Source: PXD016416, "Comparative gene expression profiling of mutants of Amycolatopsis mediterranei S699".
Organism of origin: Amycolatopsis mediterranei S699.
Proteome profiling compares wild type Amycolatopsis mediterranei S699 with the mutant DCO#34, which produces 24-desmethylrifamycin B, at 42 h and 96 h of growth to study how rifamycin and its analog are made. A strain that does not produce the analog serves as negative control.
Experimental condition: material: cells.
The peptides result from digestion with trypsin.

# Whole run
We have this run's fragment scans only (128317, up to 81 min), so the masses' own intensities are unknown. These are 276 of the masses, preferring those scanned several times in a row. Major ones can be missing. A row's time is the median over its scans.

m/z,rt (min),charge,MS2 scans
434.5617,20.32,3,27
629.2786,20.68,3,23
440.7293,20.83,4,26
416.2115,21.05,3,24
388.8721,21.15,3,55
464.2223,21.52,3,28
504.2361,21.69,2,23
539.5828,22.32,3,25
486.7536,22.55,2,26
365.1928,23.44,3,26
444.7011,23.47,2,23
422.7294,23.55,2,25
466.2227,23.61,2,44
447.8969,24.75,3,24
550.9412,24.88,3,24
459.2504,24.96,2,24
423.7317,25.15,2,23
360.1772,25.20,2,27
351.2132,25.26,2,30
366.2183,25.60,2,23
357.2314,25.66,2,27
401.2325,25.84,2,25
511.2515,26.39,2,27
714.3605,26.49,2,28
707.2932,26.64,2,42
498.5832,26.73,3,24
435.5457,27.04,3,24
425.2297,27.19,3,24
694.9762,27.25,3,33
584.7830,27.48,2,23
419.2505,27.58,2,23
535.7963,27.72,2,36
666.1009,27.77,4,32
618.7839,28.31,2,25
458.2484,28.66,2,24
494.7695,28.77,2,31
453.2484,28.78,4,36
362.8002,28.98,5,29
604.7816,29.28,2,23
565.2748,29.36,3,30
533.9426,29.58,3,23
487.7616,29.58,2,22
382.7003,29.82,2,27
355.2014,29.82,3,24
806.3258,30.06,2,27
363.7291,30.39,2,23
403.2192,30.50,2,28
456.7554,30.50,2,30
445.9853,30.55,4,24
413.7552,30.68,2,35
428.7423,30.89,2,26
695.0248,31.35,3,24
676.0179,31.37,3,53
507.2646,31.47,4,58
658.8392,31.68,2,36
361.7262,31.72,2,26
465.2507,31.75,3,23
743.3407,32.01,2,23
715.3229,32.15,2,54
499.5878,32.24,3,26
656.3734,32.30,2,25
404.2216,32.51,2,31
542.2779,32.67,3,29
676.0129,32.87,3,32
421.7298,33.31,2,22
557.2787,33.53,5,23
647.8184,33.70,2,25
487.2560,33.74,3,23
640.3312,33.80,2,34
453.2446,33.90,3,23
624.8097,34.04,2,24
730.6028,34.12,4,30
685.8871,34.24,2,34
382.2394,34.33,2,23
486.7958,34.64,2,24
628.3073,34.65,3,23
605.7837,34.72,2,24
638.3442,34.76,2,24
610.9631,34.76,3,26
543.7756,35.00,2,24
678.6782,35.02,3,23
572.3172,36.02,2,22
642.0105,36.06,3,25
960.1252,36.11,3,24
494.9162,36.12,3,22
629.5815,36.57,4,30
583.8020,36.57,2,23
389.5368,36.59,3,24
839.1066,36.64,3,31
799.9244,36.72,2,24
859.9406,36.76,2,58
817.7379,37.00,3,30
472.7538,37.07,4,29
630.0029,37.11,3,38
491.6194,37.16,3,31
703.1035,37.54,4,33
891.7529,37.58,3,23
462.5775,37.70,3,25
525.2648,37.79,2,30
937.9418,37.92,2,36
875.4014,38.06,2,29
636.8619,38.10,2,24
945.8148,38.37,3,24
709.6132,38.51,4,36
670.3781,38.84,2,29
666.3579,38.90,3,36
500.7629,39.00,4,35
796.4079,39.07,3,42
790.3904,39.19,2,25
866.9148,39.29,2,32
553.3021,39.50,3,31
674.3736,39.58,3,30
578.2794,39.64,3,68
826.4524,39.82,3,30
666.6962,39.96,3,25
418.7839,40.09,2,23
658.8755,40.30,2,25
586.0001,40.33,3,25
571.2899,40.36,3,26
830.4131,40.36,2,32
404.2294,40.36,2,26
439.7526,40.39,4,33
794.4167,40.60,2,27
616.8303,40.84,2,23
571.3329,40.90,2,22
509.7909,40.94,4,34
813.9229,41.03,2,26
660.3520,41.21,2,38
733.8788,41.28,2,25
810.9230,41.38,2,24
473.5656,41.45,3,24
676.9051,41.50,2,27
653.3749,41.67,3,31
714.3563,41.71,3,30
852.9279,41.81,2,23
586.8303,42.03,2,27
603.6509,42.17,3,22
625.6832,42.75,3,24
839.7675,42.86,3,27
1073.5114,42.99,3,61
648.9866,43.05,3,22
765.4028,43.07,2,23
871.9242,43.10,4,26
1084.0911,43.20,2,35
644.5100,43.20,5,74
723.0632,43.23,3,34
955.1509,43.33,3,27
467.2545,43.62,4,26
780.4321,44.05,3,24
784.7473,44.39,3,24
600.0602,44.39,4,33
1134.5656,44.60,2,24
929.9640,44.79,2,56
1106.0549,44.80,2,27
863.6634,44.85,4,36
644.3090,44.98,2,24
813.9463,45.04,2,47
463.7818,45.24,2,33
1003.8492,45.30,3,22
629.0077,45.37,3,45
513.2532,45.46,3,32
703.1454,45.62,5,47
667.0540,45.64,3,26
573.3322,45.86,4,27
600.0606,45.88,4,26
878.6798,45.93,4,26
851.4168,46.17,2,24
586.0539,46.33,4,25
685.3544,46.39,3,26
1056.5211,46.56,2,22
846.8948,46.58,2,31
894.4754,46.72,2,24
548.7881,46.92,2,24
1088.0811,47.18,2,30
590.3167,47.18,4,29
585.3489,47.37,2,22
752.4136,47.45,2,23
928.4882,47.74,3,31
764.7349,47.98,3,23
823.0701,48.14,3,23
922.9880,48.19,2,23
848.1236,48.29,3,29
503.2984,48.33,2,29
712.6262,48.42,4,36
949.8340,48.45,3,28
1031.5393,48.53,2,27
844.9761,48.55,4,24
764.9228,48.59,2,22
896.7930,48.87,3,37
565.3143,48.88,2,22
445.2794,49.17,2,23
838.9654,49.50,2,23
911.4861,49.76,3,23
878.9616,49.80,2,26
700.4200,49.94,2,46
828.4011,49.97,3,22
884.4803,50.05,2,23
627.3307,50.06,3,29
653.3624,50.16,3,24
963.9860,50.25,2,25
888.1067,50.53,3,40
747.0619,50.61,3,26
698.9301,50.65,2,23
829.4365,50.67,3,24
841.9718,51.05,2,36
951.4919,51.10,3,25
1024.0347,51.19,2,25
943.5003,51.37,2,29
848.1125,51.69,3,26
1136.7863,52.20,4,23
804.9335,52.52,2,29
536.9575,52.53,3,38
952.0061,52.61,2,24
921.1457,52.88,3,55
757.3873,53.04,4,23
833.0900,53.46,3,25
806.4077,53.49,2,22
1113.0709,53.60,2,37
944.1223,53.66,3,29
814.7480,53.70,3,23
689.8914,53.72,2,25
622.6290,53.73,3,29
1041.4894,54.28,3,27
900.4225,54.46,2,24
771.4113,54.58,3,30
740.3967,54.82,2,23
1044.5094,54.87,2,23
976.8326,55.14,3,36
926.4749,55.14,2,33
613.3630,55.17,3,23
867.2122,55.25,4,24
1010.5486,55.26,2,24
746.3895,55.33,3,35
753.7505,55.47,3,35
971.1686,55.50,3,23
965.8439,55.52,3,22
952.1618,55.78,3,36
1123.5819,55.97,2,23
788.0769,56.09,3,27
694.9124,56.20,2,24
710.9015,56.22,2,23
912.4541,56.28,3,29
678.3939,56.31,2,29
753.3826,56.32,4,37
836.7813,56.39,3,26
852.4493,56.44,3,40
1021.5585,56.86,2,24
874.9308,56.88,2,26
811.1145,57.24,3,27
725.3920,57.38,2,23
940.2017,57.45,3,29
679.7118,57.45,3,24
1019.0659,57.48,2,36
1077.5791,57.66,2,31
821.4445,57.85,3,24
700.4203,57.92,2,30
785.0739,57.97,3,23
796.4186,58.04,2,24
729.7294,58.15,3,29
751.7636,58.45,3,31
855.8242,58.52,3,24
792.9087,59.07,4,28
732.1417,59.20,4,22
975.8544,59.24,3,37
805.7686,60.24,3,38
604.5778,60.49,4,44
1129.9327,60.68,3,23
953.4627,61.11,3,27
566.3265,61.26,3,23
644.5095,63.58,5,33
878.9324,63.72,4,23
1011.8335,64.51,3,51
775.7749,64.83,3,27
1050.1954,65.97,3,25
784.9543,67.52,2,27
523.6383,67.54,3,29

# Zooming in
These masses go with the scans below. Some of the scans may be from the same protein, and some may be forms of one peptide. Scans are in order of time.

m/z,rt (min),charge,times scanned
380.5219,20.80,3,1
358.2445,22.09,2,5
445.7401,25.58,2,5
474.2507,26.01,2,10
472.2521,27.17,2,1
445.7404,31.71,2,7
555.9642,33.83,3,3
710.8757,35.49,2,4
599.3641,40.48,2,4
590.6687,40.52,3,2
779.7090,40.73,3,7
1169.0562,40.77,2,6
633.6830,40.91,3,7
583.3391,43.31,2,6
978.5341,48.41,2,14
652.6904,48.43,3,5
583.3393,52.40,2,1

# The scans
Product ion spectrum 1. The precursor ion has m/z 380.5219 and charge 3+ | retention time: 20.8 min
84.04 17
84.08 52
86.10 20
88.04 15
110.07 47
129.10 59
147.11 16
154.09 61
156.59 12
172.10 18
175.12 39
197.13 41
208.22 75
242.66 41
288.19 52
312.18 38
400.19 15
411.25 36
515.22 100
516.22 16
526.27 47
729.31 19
Peak assignments: 175.12: y1; 312.18: y2; 156.59: y2++; 411.25: y3; 526.27: y4; 400.19: b3; 515.22: b4; 729.31: b6; 84.04: imm(Q-NH3); 88.04: imm(D); 110.07: imm(H)
Proposed sequence: RQDDVDVHR
Confidence in the match: very high, 99%
Could also be: none in contention

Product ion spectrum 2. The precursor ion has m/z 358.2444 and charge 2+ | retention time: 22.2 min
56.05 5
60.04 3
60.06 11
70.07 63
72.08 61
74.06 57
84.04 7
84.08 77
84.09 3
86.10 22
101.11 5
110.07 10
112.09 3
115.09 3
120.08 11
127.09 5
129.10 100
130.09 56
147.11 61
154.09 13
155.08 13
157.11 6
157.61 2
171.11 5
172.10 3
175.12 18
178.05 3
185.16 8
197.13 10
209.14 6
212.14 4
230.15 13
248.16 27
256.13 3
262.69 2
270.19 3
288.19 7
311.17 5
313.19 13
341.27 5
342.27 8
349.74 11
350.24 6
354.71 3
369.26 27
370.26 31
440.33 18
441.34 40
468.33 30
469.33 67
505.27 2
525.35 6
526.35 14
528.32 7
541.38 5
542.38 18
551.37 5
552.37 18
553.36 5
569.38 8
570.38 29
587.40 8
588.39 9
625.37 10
Peak assignments: no assignments
Proposed sequence: unknown

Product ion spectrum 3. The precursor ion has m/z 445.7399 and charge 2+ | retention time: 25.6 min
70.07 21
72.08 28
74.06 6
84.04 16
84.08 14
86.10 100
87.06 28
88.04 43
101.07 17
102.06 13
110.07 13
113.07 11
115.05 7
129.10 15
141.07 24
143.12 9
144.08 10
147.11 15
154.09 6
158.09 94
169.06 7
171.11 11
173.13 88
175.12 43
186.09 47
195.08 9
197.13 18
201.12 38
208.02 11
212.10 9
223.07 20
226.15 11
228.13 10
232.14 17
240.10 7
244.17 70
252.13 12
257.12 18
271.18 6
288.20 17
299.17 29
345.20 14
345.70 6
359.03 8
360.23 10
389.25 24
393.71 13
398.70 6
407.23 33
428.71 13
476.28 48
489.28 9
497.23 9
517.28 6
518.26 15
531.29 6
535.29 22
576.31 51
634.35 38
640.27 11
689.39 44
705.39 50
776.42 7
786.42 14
Peak assignments: 147.11: y1; 244.17: y2; 407.23: y3; 535.29: y4; 634.35: y5; 705.39: y6; 776.42: y7; 186.09: b2; 257.12: b3; 129.10: y1-H2O; 226.15: y2-H2O; 517.28: y4-H2O; 518.26: y4-NH3; 169.06: b2-NH3; 240.10: b3-NH3; 87.06: a1; 158.09: a2; 299.17: internal AVQ; 70.07: imm(P); 72.08: imm(V); 84.04: imm(Q-NH3); 84.08: imm(K-NH3); 101.07: imm(Q)
Proposed sequence: NAAVQYPK
Confidence in the match: very high, 99%
Could also be: none in contention

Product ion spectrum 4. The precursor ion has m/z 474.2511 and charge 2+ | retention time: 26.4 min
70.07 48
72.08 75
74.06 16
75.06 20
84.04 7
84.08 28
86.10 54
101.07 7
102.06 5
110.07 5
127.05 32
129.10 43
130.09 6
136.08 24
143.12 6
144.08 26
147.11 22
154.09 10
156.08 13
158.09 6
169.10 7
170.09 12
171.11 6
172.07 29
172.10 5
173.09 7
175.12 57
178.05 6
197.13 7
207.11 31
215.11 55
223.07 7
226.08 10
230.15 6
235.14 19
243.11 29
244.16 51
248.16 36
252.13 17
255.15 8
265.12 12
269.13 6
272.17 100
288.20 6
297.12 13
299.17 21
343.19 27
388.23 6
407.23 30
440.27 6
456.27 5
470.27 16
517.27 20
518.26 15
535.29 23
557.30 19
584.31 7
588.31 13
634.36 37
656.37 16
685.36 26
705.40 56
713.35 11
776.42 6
Against scan 3, the neutral mass is about 57.02 Da heavier. The peaks in common include that scan's y1, y2, y3, y4, y5, y6 and y7. Moved by the same mass: scan 3's b2 to 243.11.
Peak assignments: 147.11: y1; 244.16: y2; 407.23: y3; 535.29: y4; 634.36: y5; 705.40: y6; 776.42: y7; 172.07: b1; 243.11: b2; 129.10: y1-H2O; 130.09: y1-NH3; 518.26: y4-NH3; 226.08: b2-NH3; 297.12: b3-NH3; 144.08: a1; 215.11: a2; 143.12: internal AV-CO; 171.11: internal AV; 299.17: internal AVQ; 70.07: imm(P); 72.08: imm(V); 84.04: imm(Q-NH3); 84.08: imm(K-NH3); 101.07: imm(Q); 136.08: imm(Y)
Proposed sequence: (cam)-NAAVQYPK
Confidence in the match: moderate, 80%
Could also be: something unlisted [very low, 20%]

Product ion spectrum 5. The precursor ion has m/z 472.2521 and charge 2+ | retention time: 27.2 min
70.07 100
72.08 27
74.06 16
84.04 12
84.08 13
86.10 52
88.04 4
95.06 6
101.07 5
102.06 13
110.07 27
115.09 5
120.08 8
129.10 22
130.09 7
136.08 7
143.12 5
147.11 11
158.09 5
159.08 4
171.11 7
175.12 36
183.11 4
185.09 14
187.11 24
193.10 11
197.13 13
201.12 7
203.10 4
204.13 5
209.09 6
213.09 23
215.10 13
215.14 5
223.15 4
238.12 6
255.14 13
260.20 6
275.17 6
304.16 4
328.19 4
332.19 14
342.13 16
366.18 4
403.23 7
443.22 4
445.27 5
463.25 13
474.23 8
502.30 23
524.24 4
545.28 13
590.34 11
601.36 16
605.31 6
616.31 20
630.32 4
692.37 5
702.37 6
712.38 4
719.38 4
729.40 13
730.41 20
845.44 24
Peak assignments: 175.12: y1; 304.16: y2; 403.23: y3; 502.30: y4; 601.36: y5; 730.41: y6; 845.44: y7; 213.09: b2; 342.13: b3; 158.09: y1-NH3; 185.09: a2; 443.22: internal DEVV; 70.07: imm(P); 72.08: imm(V); 84.04: imm(E-H2O); 88.04: imm(D); 102.06: imm(E)
Proposed sequence: PDEVVVER selected as M+1
Confidence in the match: high, 90%
Could also be: none in contention
Probable second peptide in the scan: DVLANAQGR (2+), giving 215.10: b2; 328.19: b3; 545.28: y5; 616.31: y6; 729.40: y7

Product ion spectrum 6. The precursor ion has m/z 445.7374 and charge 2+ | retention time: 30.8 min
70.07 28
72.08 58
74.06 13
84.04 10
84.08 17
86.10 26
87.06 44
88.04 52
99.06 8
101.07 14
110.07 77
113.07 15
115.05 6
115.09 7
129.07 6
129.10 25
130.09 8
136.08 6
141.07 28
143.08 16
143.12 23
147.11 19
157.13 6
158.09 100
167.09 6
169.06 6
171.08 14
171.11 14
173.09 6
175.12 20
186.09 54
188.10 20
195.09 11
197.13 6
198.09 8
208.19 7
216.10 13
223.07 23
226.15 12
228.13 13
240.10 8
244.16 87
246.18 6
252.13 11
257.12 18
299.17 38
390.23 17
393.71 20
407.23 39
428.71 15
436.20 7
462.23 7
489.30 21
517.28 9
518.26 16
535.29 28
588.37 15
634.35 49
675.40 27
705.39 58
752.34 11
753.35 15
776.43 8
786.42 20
The same precursor as scan 3, but 5 min later. Recurring here: that scan's b3, y1, y2, y3, y4, y5, y6 and y7.
Peak assignments: 147.11: y1; 244.16: y2; 407.23: y3; 535.29: y4; 634.35: y5; 705.39: y6; 776.43: y7; 186.09: b2; 257.12: b3; 129.10: y1-H2O; 130.09: y1-NH3; 226.15: y2-H2O; 517.28: y4-H2O; 518.26: y4-NH3; 169.06: b2-NH3; 240.10: b3-NH3; 87.06: a1; 158.09: a2; 115.09: internal AA-CO; 143.08: internal AA; 143.12: internal AV-CO; 171.11: internal AV; 228.13: internal VQ; 299.17: internal AVQ; 462.23: internal AVQY; 70.07: imm(P); 72.08: imm(V); 84.04: imm(Q-NH3); 84.08: imm(K-NH3); 101.07: imm(Q); 136.08: imm(Y)
Proposed sequence: NAAVQYPK
Confidence in the match: high, 90%
Could also be: none in contention

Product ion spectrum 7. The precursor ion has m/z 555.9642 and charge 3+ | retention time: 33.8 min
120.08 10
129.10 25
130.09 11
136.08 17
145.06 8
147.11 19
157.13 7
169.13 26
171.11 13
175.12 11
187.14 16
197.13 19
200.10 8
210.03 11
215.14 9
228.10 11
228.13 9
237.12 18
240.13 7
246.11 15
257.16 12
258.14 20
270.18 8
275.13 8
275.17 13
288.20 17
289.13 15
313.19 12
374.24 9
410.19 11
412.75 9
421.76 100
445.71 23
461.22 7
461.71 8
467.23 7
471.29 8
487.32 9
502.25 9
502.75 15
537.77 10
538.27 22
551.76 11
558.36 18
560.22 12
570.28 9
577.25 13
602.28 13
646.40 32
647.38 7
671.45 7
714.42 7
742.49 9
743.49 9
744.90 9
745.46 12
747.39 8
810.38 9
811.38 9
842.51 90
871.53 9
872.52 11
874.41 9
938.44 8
Peak assignments: no assignments
Proposed sequence: unknown

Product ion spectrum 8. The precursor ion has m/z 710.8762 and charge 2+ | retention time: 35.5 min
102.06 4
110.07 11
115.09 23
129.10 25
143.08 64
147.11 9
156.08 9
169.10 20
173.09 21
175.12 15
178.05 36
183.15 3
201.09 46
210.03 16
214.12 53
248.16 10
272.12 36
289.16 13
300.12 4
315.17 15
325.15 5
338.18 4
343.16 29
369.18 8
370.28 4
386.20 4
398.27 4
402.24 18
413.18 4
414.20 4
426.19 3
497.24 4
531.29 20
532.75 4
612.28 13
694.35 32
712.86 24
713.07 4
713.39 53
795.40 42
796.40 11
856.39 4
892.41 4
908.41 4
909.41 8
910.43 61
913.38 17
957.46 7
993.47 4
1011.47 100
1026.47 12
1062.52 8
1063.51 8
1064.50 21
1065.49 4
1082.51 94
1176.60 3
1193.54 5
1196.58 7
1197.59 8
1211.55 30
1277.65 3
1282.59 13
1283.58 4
Peak assignments: no assignments
Proposed sequence: no reliable match

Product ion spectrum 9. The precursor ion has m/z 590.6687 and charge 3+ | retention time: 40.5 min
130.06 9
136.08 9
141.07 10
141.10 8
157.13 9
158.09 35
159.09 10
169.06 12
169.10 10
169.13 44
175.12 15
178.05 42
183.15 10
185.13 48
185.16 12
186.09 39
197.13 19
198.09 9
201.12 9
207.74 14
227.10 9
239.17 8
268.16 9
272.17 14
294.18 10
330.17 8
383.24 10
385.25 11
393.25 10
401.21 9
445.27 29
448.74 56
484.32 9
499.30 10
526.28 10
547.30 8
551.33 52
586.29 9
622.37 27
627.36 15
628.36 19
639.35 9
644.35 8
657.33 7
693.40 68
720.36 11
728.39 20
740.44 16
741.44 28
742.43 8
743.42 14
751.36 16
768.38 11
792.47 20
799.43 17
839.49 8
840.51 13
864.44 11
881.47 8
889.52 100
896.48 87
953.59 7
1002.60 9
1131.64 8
Peak assignments: 383.24: y3; 551.33: y5; 622.37: y6; 693.40: y7; 792.47: y8; 889.52: y9; 445.27: y9++; 1002.60: y10; 186.09: b2; 768.38: b8; 881.47: b9; 169.06: b2-NH3; 751.36: b8-NH3; 864.44: b9-NH3; 158.09: a2; 268.16: internal PVA; 330.17: internal TVE; 526.28: internal PVTVE
Proposed sequence: NAGPVTVELPVAAPAHVK
Confidence in the match: very high, 99%
Could also be: none in contention
Probable second peptide in the scan: LAVPADEVPLR (2+), giving 175.12: y1; 185.13: b2; 385.25: y3; 484.32: y4; 799.43: y7; 896.48: y8

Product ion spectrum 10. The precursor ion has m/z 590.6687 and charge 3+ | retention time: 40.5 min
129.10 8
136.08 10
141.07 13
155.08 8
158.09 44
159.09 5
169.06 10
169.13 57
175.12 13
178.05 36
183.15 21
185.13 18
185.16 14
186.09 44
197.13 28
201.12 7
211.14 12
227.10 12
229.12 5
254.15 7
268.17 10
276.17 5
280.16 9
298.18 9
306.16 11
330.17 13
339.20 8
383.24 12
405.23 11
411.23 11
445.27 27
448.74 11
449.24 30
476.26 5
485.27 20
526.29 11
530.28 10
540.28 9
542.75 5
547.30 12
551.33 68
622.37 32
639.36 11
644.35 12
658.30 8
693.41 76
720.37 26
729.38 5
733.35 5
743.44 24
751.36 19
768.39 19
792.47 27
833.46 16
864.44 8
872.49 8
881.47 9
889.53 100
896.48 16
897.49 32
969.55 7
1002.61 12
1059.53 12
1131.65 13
Same precursor as scan 9 and at about the same time. Recurring here: scan 9's y3, y5, y6, y7, y8, y9, y9++ and y10.
Peak assignments: 383.24: y3; 551.33: y5; 276.17: y5++; 622.37: y6; 693.41: y7; 792.47: y8; 889.53: y9; 445.27: y9++; 1002.61: y10; 1131.65: y11; 186.09: b2; 540.28: b6; 768.39: b8; 881.47: b9; 129.10: y1-H2O; 872.49: y9-NH3; 169.06: b2-NH3; 751.36: b8-NH3; 864.44: b9-NH3; 158.09: a2; 155.08: internal GP; 169.13: internal PV-CO; 183.15: internal LP-CO; 197.13: internal PV; 201.12: internal VT; 211.14: internal LP; 229.12: internal VE; 254.15: internal GPV; 268.17: internal PVA; 280.16: internal PVT-H2O; 298.18: internal PVT; 306.16: internal PAH; 330.17: internal TVE; 339.20: internal PVAA; 405.23: internal PAHV; 526.29: internal PVTVE
Proposed sequence: NAGPVTVELPVAAPAHVK
Confidence in the match: very high, 99%
Could also be: none in contention

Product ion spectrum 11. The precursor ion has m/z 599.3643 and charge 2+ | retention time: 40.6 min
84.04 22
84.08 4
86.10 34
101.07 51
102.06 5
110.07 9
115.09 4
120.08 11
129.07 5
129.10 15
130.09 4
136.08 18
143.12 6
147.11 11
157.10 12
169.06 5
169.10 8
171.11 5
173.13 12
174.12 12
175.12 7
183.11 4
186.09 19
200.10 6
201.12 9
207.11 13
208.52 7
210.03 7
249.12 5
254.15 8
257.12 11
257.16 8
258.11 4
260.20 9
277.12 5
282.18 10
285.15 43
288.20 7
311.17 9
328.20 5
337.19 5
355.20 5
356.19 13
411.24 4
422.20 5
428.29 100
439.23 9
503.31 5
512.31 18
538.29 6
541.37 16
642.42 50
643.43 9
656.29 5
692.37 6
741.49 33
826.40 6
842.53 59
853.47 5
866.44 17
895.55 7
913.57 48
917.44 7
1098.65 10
Peak assignments: 147.11: y1; 260.20: y2; 428.29: y4; 541.37: y5; 642.42: y6; 741.49: y7; 842.53: y8; 913.57: y9; 1098.65: y11; 157.10: b2; 285.15: b3; 356.19: b4; 130.09: y1-NH3; 512.31: y10-H2O++; 439.23: b5-H2O; 538.29: b6-H2O; 129.10: a2; 257.16: a3; 328.20: a4; 169.10: internal PA; 173.13: internal TV-CO; 183.11: internal TV-H2O; 186.09: internal GQ; 200.10: internal QA; 201.12: internal TV; 257.12: internal GQA; 282.18: internal LPA; 84.04: imm(Q-NH3); 84.08: imm(K-NH3); 86.10: imm(L/I); 101.07: imm(Q)
Proposed sequence: VGQATVTLPALK
Confidence in the match: very high, 99%
Could also be: none in contention

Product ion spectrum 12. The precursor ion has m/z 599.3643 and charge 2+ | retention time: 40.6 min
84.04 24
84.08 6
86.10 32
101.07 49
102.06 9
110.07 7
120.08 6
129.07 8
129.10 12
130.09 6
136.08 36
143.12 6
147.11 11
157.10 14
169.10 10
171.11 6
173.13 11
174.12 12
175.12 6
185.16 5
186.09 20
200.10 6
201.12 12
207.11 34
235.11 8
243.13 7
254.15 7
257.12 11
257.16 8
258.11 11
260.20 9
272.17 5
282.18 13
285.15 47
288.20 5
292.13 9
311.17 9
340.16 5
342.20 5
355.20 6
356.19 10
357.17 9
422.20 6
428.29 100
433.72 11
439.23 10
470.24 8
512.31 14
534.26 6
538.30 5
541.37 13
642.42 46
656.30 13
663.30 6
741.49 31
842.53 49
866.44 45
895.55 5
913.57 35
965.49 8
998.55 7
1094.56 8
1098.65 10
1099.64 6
Same precursor as scan 11 and at about the same time. The peaks in common include scan 11's y2, y4, y5, y6, y7, y8, y9 and y11.
Peak assignments: 147.11: y1; 260.20: y2; 428.29: y4; 541.37: y5; 642.42: y6; 741.49: y7; 842.53: y8; 913.57: y9; 1098.65: y11; 157.10: b2; 285.15: b3; 356.19: b4; 130.09: y1-NH3; 895.55: y9-H2O; 512.31: y10-H2O++; 439.23: b5-H2O; 538.30: b6-H2O; 129.10: a2; 257.16: a3; 169.10: internal PA; 173.13: internal TV-CO; 186.09: internal GQ; 200.10: internal QA; 201.12: internal TV; 257.12: internal GQA; 282.18: internal LPA; 84.04: imm(Q-NH3); 84.08: imm(K-NH3); 86.10: imm(L/I); 101.07: imm(Q)
Proposed sequence: VGQATVTLPALK
Confidence in the match: very high, 99%
Could also be: none in contention
Probable second peptide in the scan: AYGAEVIEVPIGEHEGK (3+), giving 235.11: b2; 292.13: b3; 470.24: y4; 656.30: y6; 866.44: y8

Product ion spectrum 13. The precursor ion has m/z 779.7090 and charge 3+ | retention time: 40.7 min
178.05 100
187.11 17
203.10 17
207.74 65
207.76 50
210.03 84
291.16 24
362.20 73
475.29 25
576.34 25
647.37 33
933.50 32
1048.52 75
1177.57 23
Peak assignments: 291.16: y3; 362.20: y4; 475.29: y5; 576.34: y6; 647.37: y7; 933.50: y10; 1048.52: y11; 1177.57: y12; 187.11: internal VS; 203.10: internal TT
Proposed sequence: GGQDDSLVSVTTEDGTQATIAGSK
Confidence in the match: high, 90%
Could also be: none in contention

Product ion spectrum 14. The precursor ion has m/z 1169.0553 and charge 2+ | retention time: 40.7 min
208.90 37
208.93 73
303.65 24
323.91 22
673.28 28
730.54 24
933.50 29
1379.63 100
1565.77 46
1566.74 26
Peak assignments: 933.50: y10; 1565.77: y16; 673.28: b7
Proposed sequence: GGQDDSLVSVTTEDGTQATIAGSK
Confidence in the match: low, 60%
Could also be: something unlisted [low, 40%]

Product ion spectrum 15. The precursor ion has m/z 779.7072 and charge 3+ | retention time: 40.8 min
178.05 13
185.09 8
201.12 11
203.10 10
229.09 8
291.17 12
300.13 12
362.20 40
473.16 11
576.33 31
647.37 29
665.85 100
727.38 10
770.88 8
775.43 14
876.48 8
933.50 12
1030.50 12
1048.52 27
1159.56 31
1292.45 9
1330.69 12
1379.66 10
The same precursor as scan 13 and at about the same time. Recurring here: that scan's y3, y4, y6, y7, y10 and y11.
Peak assignments: 291.17: y3; 362.20: y4; 576.33: y6; 647.37: y7; 775.43: y8; 876.48: y9; 933.50: y10; 1048.52: y11; 1379.66: y14; 473.16: b5; 1030.50: y11-H2O; 1159.56: y12-H2O; 185.09: internal TT-H2O; 201.12: internal SL; 203.10: internal TT
Proposed sequence: GGQDDSLVSVTTEDGTQATIAGSK
Confidence in the match: high, 90%
Could also be: none in contention

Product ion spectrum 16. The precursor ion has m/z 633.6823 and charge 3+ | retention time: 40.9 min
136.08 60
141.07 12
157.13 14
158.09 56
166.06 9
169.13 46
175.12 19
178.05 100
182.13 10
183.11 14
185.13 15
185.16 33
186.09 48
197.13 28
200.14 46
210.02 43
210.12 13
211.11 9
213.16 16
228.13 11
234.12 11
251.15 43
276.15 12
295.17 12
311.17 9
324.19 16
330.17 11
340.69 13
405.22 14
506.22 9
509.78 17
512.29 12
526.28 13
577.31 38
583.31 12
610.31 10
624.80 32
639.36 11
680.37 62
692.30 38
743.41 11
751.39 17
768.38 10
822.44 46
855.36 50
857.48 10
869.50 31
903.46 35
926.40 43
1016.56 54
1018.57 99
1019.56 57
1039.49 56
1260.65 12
Compared with scan 9, the neutral mass is about 129.04 Da heavier. Recurring here: scan 9's b2 and b8. Shifted by that mass, divided by the ion's charge: scan 9's y3 to 512.29 (y4 here), y5 to 680.37 (y6 here), y7 to 822.44 (y8 here), y9 to 1018.57 (y10 here), y9++ to 509.78 (y10++ here).
Peak assignments: 276.15: y2; 512.29: y4; 583.31: y5; 680.37: y6; 340.69: y6++; 751.39: y7; 822.44: y8; 1018.57: y10; 509.78: y10++; 857.48: y17++; 186.09: b2; 768.38: b8; 158.09: a2; 311.17: internal AAPA; 405.22: internal PAHV; 526.28: internal PVTVE; 639.36: internal PVTVEL
Proposed sequence: NAGPVTVELPVAAPAHVKE
Confidence in the match: high, 90%
Could also be: none in contention

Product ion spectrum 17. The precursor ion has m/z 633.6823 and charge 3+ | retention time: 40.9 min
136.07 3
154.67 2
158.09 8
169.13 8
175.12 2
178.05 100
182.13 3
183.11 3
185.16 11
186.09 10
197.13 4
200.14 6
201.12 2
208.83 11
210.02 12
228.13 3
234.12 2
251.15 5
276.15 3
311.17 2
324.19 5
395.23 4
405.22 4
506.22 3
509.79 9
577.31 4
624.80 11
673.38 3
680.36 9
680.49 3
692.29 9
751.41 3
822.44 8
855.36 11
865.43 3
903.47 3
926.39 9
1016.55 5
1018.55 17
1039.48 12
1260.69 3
Same precursor as scan 16 and at about the same time. Shared peaks include that scan's b2, y2, y6, y8, y10 and y10++.
Peak assignments: 276.15: y2; 680.36: y6; 751.41: y7; 822.44: y8; 1018.55: y10; 509.79: y10++; 1260.69: y12; 186.09: b2; 158.09: a2; 311.17: internal AAPA; 405.22: internal PAHV
Proposed sequence: NAGPVTVELPVAAPAHVKE
Confidence in the match: high, 90%
Could also be: none in contention

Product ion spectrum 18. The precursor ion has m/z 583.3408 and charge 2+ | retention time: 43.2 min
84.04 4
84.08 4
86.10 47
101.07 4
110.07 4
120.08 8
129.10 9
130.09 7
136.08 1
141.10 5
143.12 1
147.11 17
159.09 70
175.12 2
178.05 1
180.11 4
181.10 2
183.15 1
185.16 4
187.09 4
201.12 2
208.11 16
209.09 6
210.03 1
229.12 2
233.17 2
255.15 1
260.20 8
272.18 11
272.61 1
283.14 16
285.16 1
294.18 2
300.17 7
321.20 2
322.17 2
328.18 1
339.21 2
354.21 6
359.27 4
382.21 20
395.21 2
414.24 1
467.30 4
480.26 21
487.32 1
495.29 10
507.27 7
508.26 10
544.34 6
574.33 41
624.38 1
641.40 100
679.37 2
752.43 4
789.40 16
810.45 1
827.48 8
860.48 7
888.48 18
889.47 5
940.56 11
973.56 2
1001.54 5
Peak assignments: 147.11: y1; 260.20: y2; 359.27: y3; 487.32: y4; 544.34: y5; 641.40: y6; 321.20: y6++; 827.48: y7; 414.24: y7++; 940.56: y8; 339.21: b3; 679.37: b6; 129.10: y1-H2O; 130.09: y1-NH3; 810.45: y7-NH3; 208.11: b2-H2O; 209.09: b2-NH3; 322.17: b3-NH3; 507.27: b4-H2O; 508.26: b4-NH3; 789.40: b7-H2O; 888.48: b8-H2O; 889.47: b8-NH3; 1001.54: b9-H2O; 101.07: a1; 574.33: parent-H2O++; 272.18: internal LW-CO; 283.14: internal PGQ; 285.16: internal GQV; 300.17: internal LW; 382.21: internal PGQV; 495.29: internal PGQVI; 84.04: imm(Q-NH3); 84.08: imm(K-NH3); 86.10: imm(L/I); 159.09: imm(W)
Proposed sequence: QPLWPGQVIK
Confidence in the match: very high, 99%
Could also be: none in contention

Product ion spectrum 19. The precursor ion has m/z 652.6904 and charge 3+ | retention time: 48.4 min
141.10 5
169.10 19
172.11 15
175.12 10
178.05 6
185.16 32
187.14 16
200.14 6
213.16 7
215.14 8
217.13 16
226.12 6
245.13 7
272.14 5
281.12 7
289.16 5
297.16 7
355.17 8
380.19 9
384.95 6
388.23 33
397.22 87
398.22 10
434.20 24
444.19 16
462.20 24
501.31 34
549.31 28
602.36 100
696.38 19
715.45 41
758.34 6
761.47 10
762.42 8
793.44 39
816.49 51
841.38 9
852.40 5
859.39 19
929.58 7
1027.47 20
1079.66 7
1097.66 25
Peak assignments: 175.12: y1; 289.16: y2; 388.23: y3; 501.31: y4; 602.36: y5; 715.45: y6; 816.49: y7; 929.58: y8; 1097.66: y10; 462.20: b5; 758.34: b9; 859.39: b10; 1027.47: b12; 272.14: y2-NH3; 1079.66: y10-H2O; 281.12: b4-H2O; 444.19: b5-H2O; 841.38: b10-H2O; 434.20: a5; 141.10: internal PA-CO; 169.10: internal PA; 185.16: internal IV-CO; 187.14: internal LT-CO; 213.16: internal IV; 215.14: internal LT; 226.12: internal PAG
Proposed sequence: SGPGYPAGATPALTLTIVNR
Confidence in the match: very high, 99%
Could also be: none in contention

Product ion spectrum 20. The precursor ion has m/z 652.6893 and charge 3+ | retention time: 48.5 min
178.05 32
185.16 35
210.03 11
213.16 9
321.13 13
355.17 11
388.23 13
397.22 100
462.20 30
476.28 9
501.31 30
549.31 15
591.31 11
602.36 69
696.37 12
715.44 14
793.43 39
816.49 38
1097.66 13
The same precursor as scan 19 and at about the same time. Recurring here: that scan's b5, y3, y4, y5, y6, y7 and y10.
Peak assignments: 388.23: y3; 501.31: y4; 602.36: y5; 715.44: y6; 816.49: y7; 1097.66: y10; 462.20: b5; 185.16: internal IV-CO; 213.16: internal IV
Proposed sequence: SGPGYPAGATPALTLTIVNR
Confidence in the match: high, 90%
Could also be: none in contention

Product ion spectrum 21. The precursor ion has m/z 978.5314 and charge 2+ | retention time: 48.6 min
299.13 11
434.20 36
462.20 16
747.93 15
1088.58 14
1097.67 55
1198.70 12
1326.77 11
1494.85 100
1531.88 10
Peak assignments: 1097.67: y10; 1198.70: y11; 1326.77: y13; 1494.85: y15; 747.93: y15++; 299.13: b4; 462.20: b5; 434.20: a5
Proposed sequence: SGPGYPAGATPALTLTIVNR
Confidence in the match: high, 90%
Could also be: none in contention

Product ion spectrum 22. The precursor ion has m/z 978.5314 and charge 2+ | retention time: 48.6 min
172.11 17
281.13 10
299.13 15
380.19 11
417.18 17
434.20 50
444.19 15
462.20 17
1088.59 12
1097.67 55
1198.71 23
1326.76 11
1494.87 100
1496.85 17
Same precursor as scan 21 and at about the same time. The peaks in common include that scan's b4, b5, y10, y11, y13 and y15.
Peak assignments: 1097.67: y10; 1198.71: y11; 1326.76: y13; 1494.87: y15; 299.13: b4; 462.20: b5; 281.13: b4-H2O; 444.19: b5-H2O; 434.20: a5
Proposed sequence: SGPGYPAGATPALTLTIVNR
Confidence in the match: high, 90%
Could also be: none in contention

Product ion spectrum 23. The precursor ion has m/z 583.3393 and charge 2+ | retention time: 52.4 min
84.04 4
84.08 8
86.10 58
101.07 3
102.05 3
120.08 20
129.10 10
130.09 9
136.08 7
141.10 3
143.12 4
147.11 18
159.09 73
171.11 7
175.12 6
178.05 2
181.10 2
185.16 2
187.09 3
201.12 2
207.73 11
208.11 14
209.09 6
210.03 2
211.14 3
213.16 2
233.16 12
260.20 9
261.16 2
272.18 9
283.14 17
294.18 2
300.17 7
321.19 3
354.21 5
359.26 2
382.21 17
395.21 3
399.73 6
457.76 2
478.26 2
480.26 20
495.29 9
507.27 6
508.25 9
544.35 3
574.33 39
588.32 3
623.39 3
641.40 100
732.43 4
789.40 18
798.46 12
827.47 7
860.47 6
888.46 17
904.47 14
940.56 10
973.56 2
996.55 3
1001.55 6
Same precursor as scan 18, but 9 min later. Recurring here: that scan's y1, y2, y3, y5, y6, y7 and y8.
Peak assignments: 147.11: y1; 260.20: y2; 359.26: y3; 544.35: y5; 641.40: y6; 827.47: y7; 940.56: y8; 129.10: y1-H2O; 130.09: y1-NH3; 208.11: b2-H2O; 209.09: b2-NH3; 321.19: b3-H2O; 507.27: b4-H2O; 508.25: b4-NH3; 789.40: b7-H2O; 888.46: b8-H2O; 1001.55: b9-H2O; 101.07: a1; 574.33: parent-H2O++; 185.16: internal VI-CO; 211.14: internal PL; 213.16: internal VI; 272.18: internal LW-CO; 283.14: internal PGQ; 300.17: internal LW; 382.21: internal PGQV; 495.29: internal PGQVI; 84.04: imm(Q-NH3); 84.08: imm(K-NH3); 86.10: imm(L/I); 159.09: imm(W)
Proposed sequence: QPLWPGQVIK
Confidence in the match: very high, 99%
Could also be: none in contention

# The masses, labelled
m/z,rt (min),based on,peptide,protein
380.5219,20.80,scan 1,RQDDVDVHR,xseA
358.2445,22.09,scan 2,unassigned,-
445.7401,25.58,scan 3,NAAVQYPK,Lipoprotein (A0A9R0P6P3)
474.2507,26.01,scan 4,(cam)-NAAVQYPK (uncertain),"Lipoprotein (A0A9R0P6P3), if the peptide is right"
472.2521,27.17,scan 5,PDEVVVER selected as M+1,-
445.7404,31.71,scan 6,NAAVQYPK,Lipoprotein (A0A9R0P6P3)
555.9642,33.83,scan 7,unassigned,-
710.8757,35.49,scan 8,unassigned,-
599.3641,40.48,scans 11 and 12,VGQATVTLPALK,Lipoprotein (A0A9R0P6P3)
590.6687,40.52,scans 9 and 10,NAGPVTVELPVAAPAHVK,Lipoprotein (A0A9R0P6P3)
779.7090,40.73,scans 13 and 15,GGQDDSLVSVTTEDGTQATIAGSK,Lipoprotein (A0A9R0P6P3)
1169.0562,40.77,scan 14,GGQDDSLVSVTTEDGTQATIAGSK (uncertain),"Lipoprotein (A0A9R0P6P3), if the peptide is right"
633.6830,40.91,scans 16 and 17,NAGPVTVELPVAAPAHVKE,Lipoprotein (A0A9R0P6P3)
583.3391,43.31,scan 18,QPLWPGQVIK,Lipoprotein (A0A9R0P6P3)
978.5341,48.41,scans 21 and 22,SGPGYPAGATPALTLTIVNR,Lipoprotein (A0A9R0P6P3)
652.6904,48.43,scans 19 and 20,SGPGYPAGATPALTLTIVNR,Lipoprotein (A0A9R0P6P3)
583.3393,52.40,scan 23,QPLWPGQVIK,Lipoprotein (A0A9R0P6P3)

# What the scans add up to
- Scans 3, 6, 9, 10, 11, 12, 13, 15, 16, 17, 18, 19, 20, 21, 22 and 23: 7 peptides of Lipoprotein (RAM_44530, A0A9R0P6P3). These scans cover residues 47-98, 176-197 and 204-222 of its 222 residues. Scans 4 and 14 may belong here too.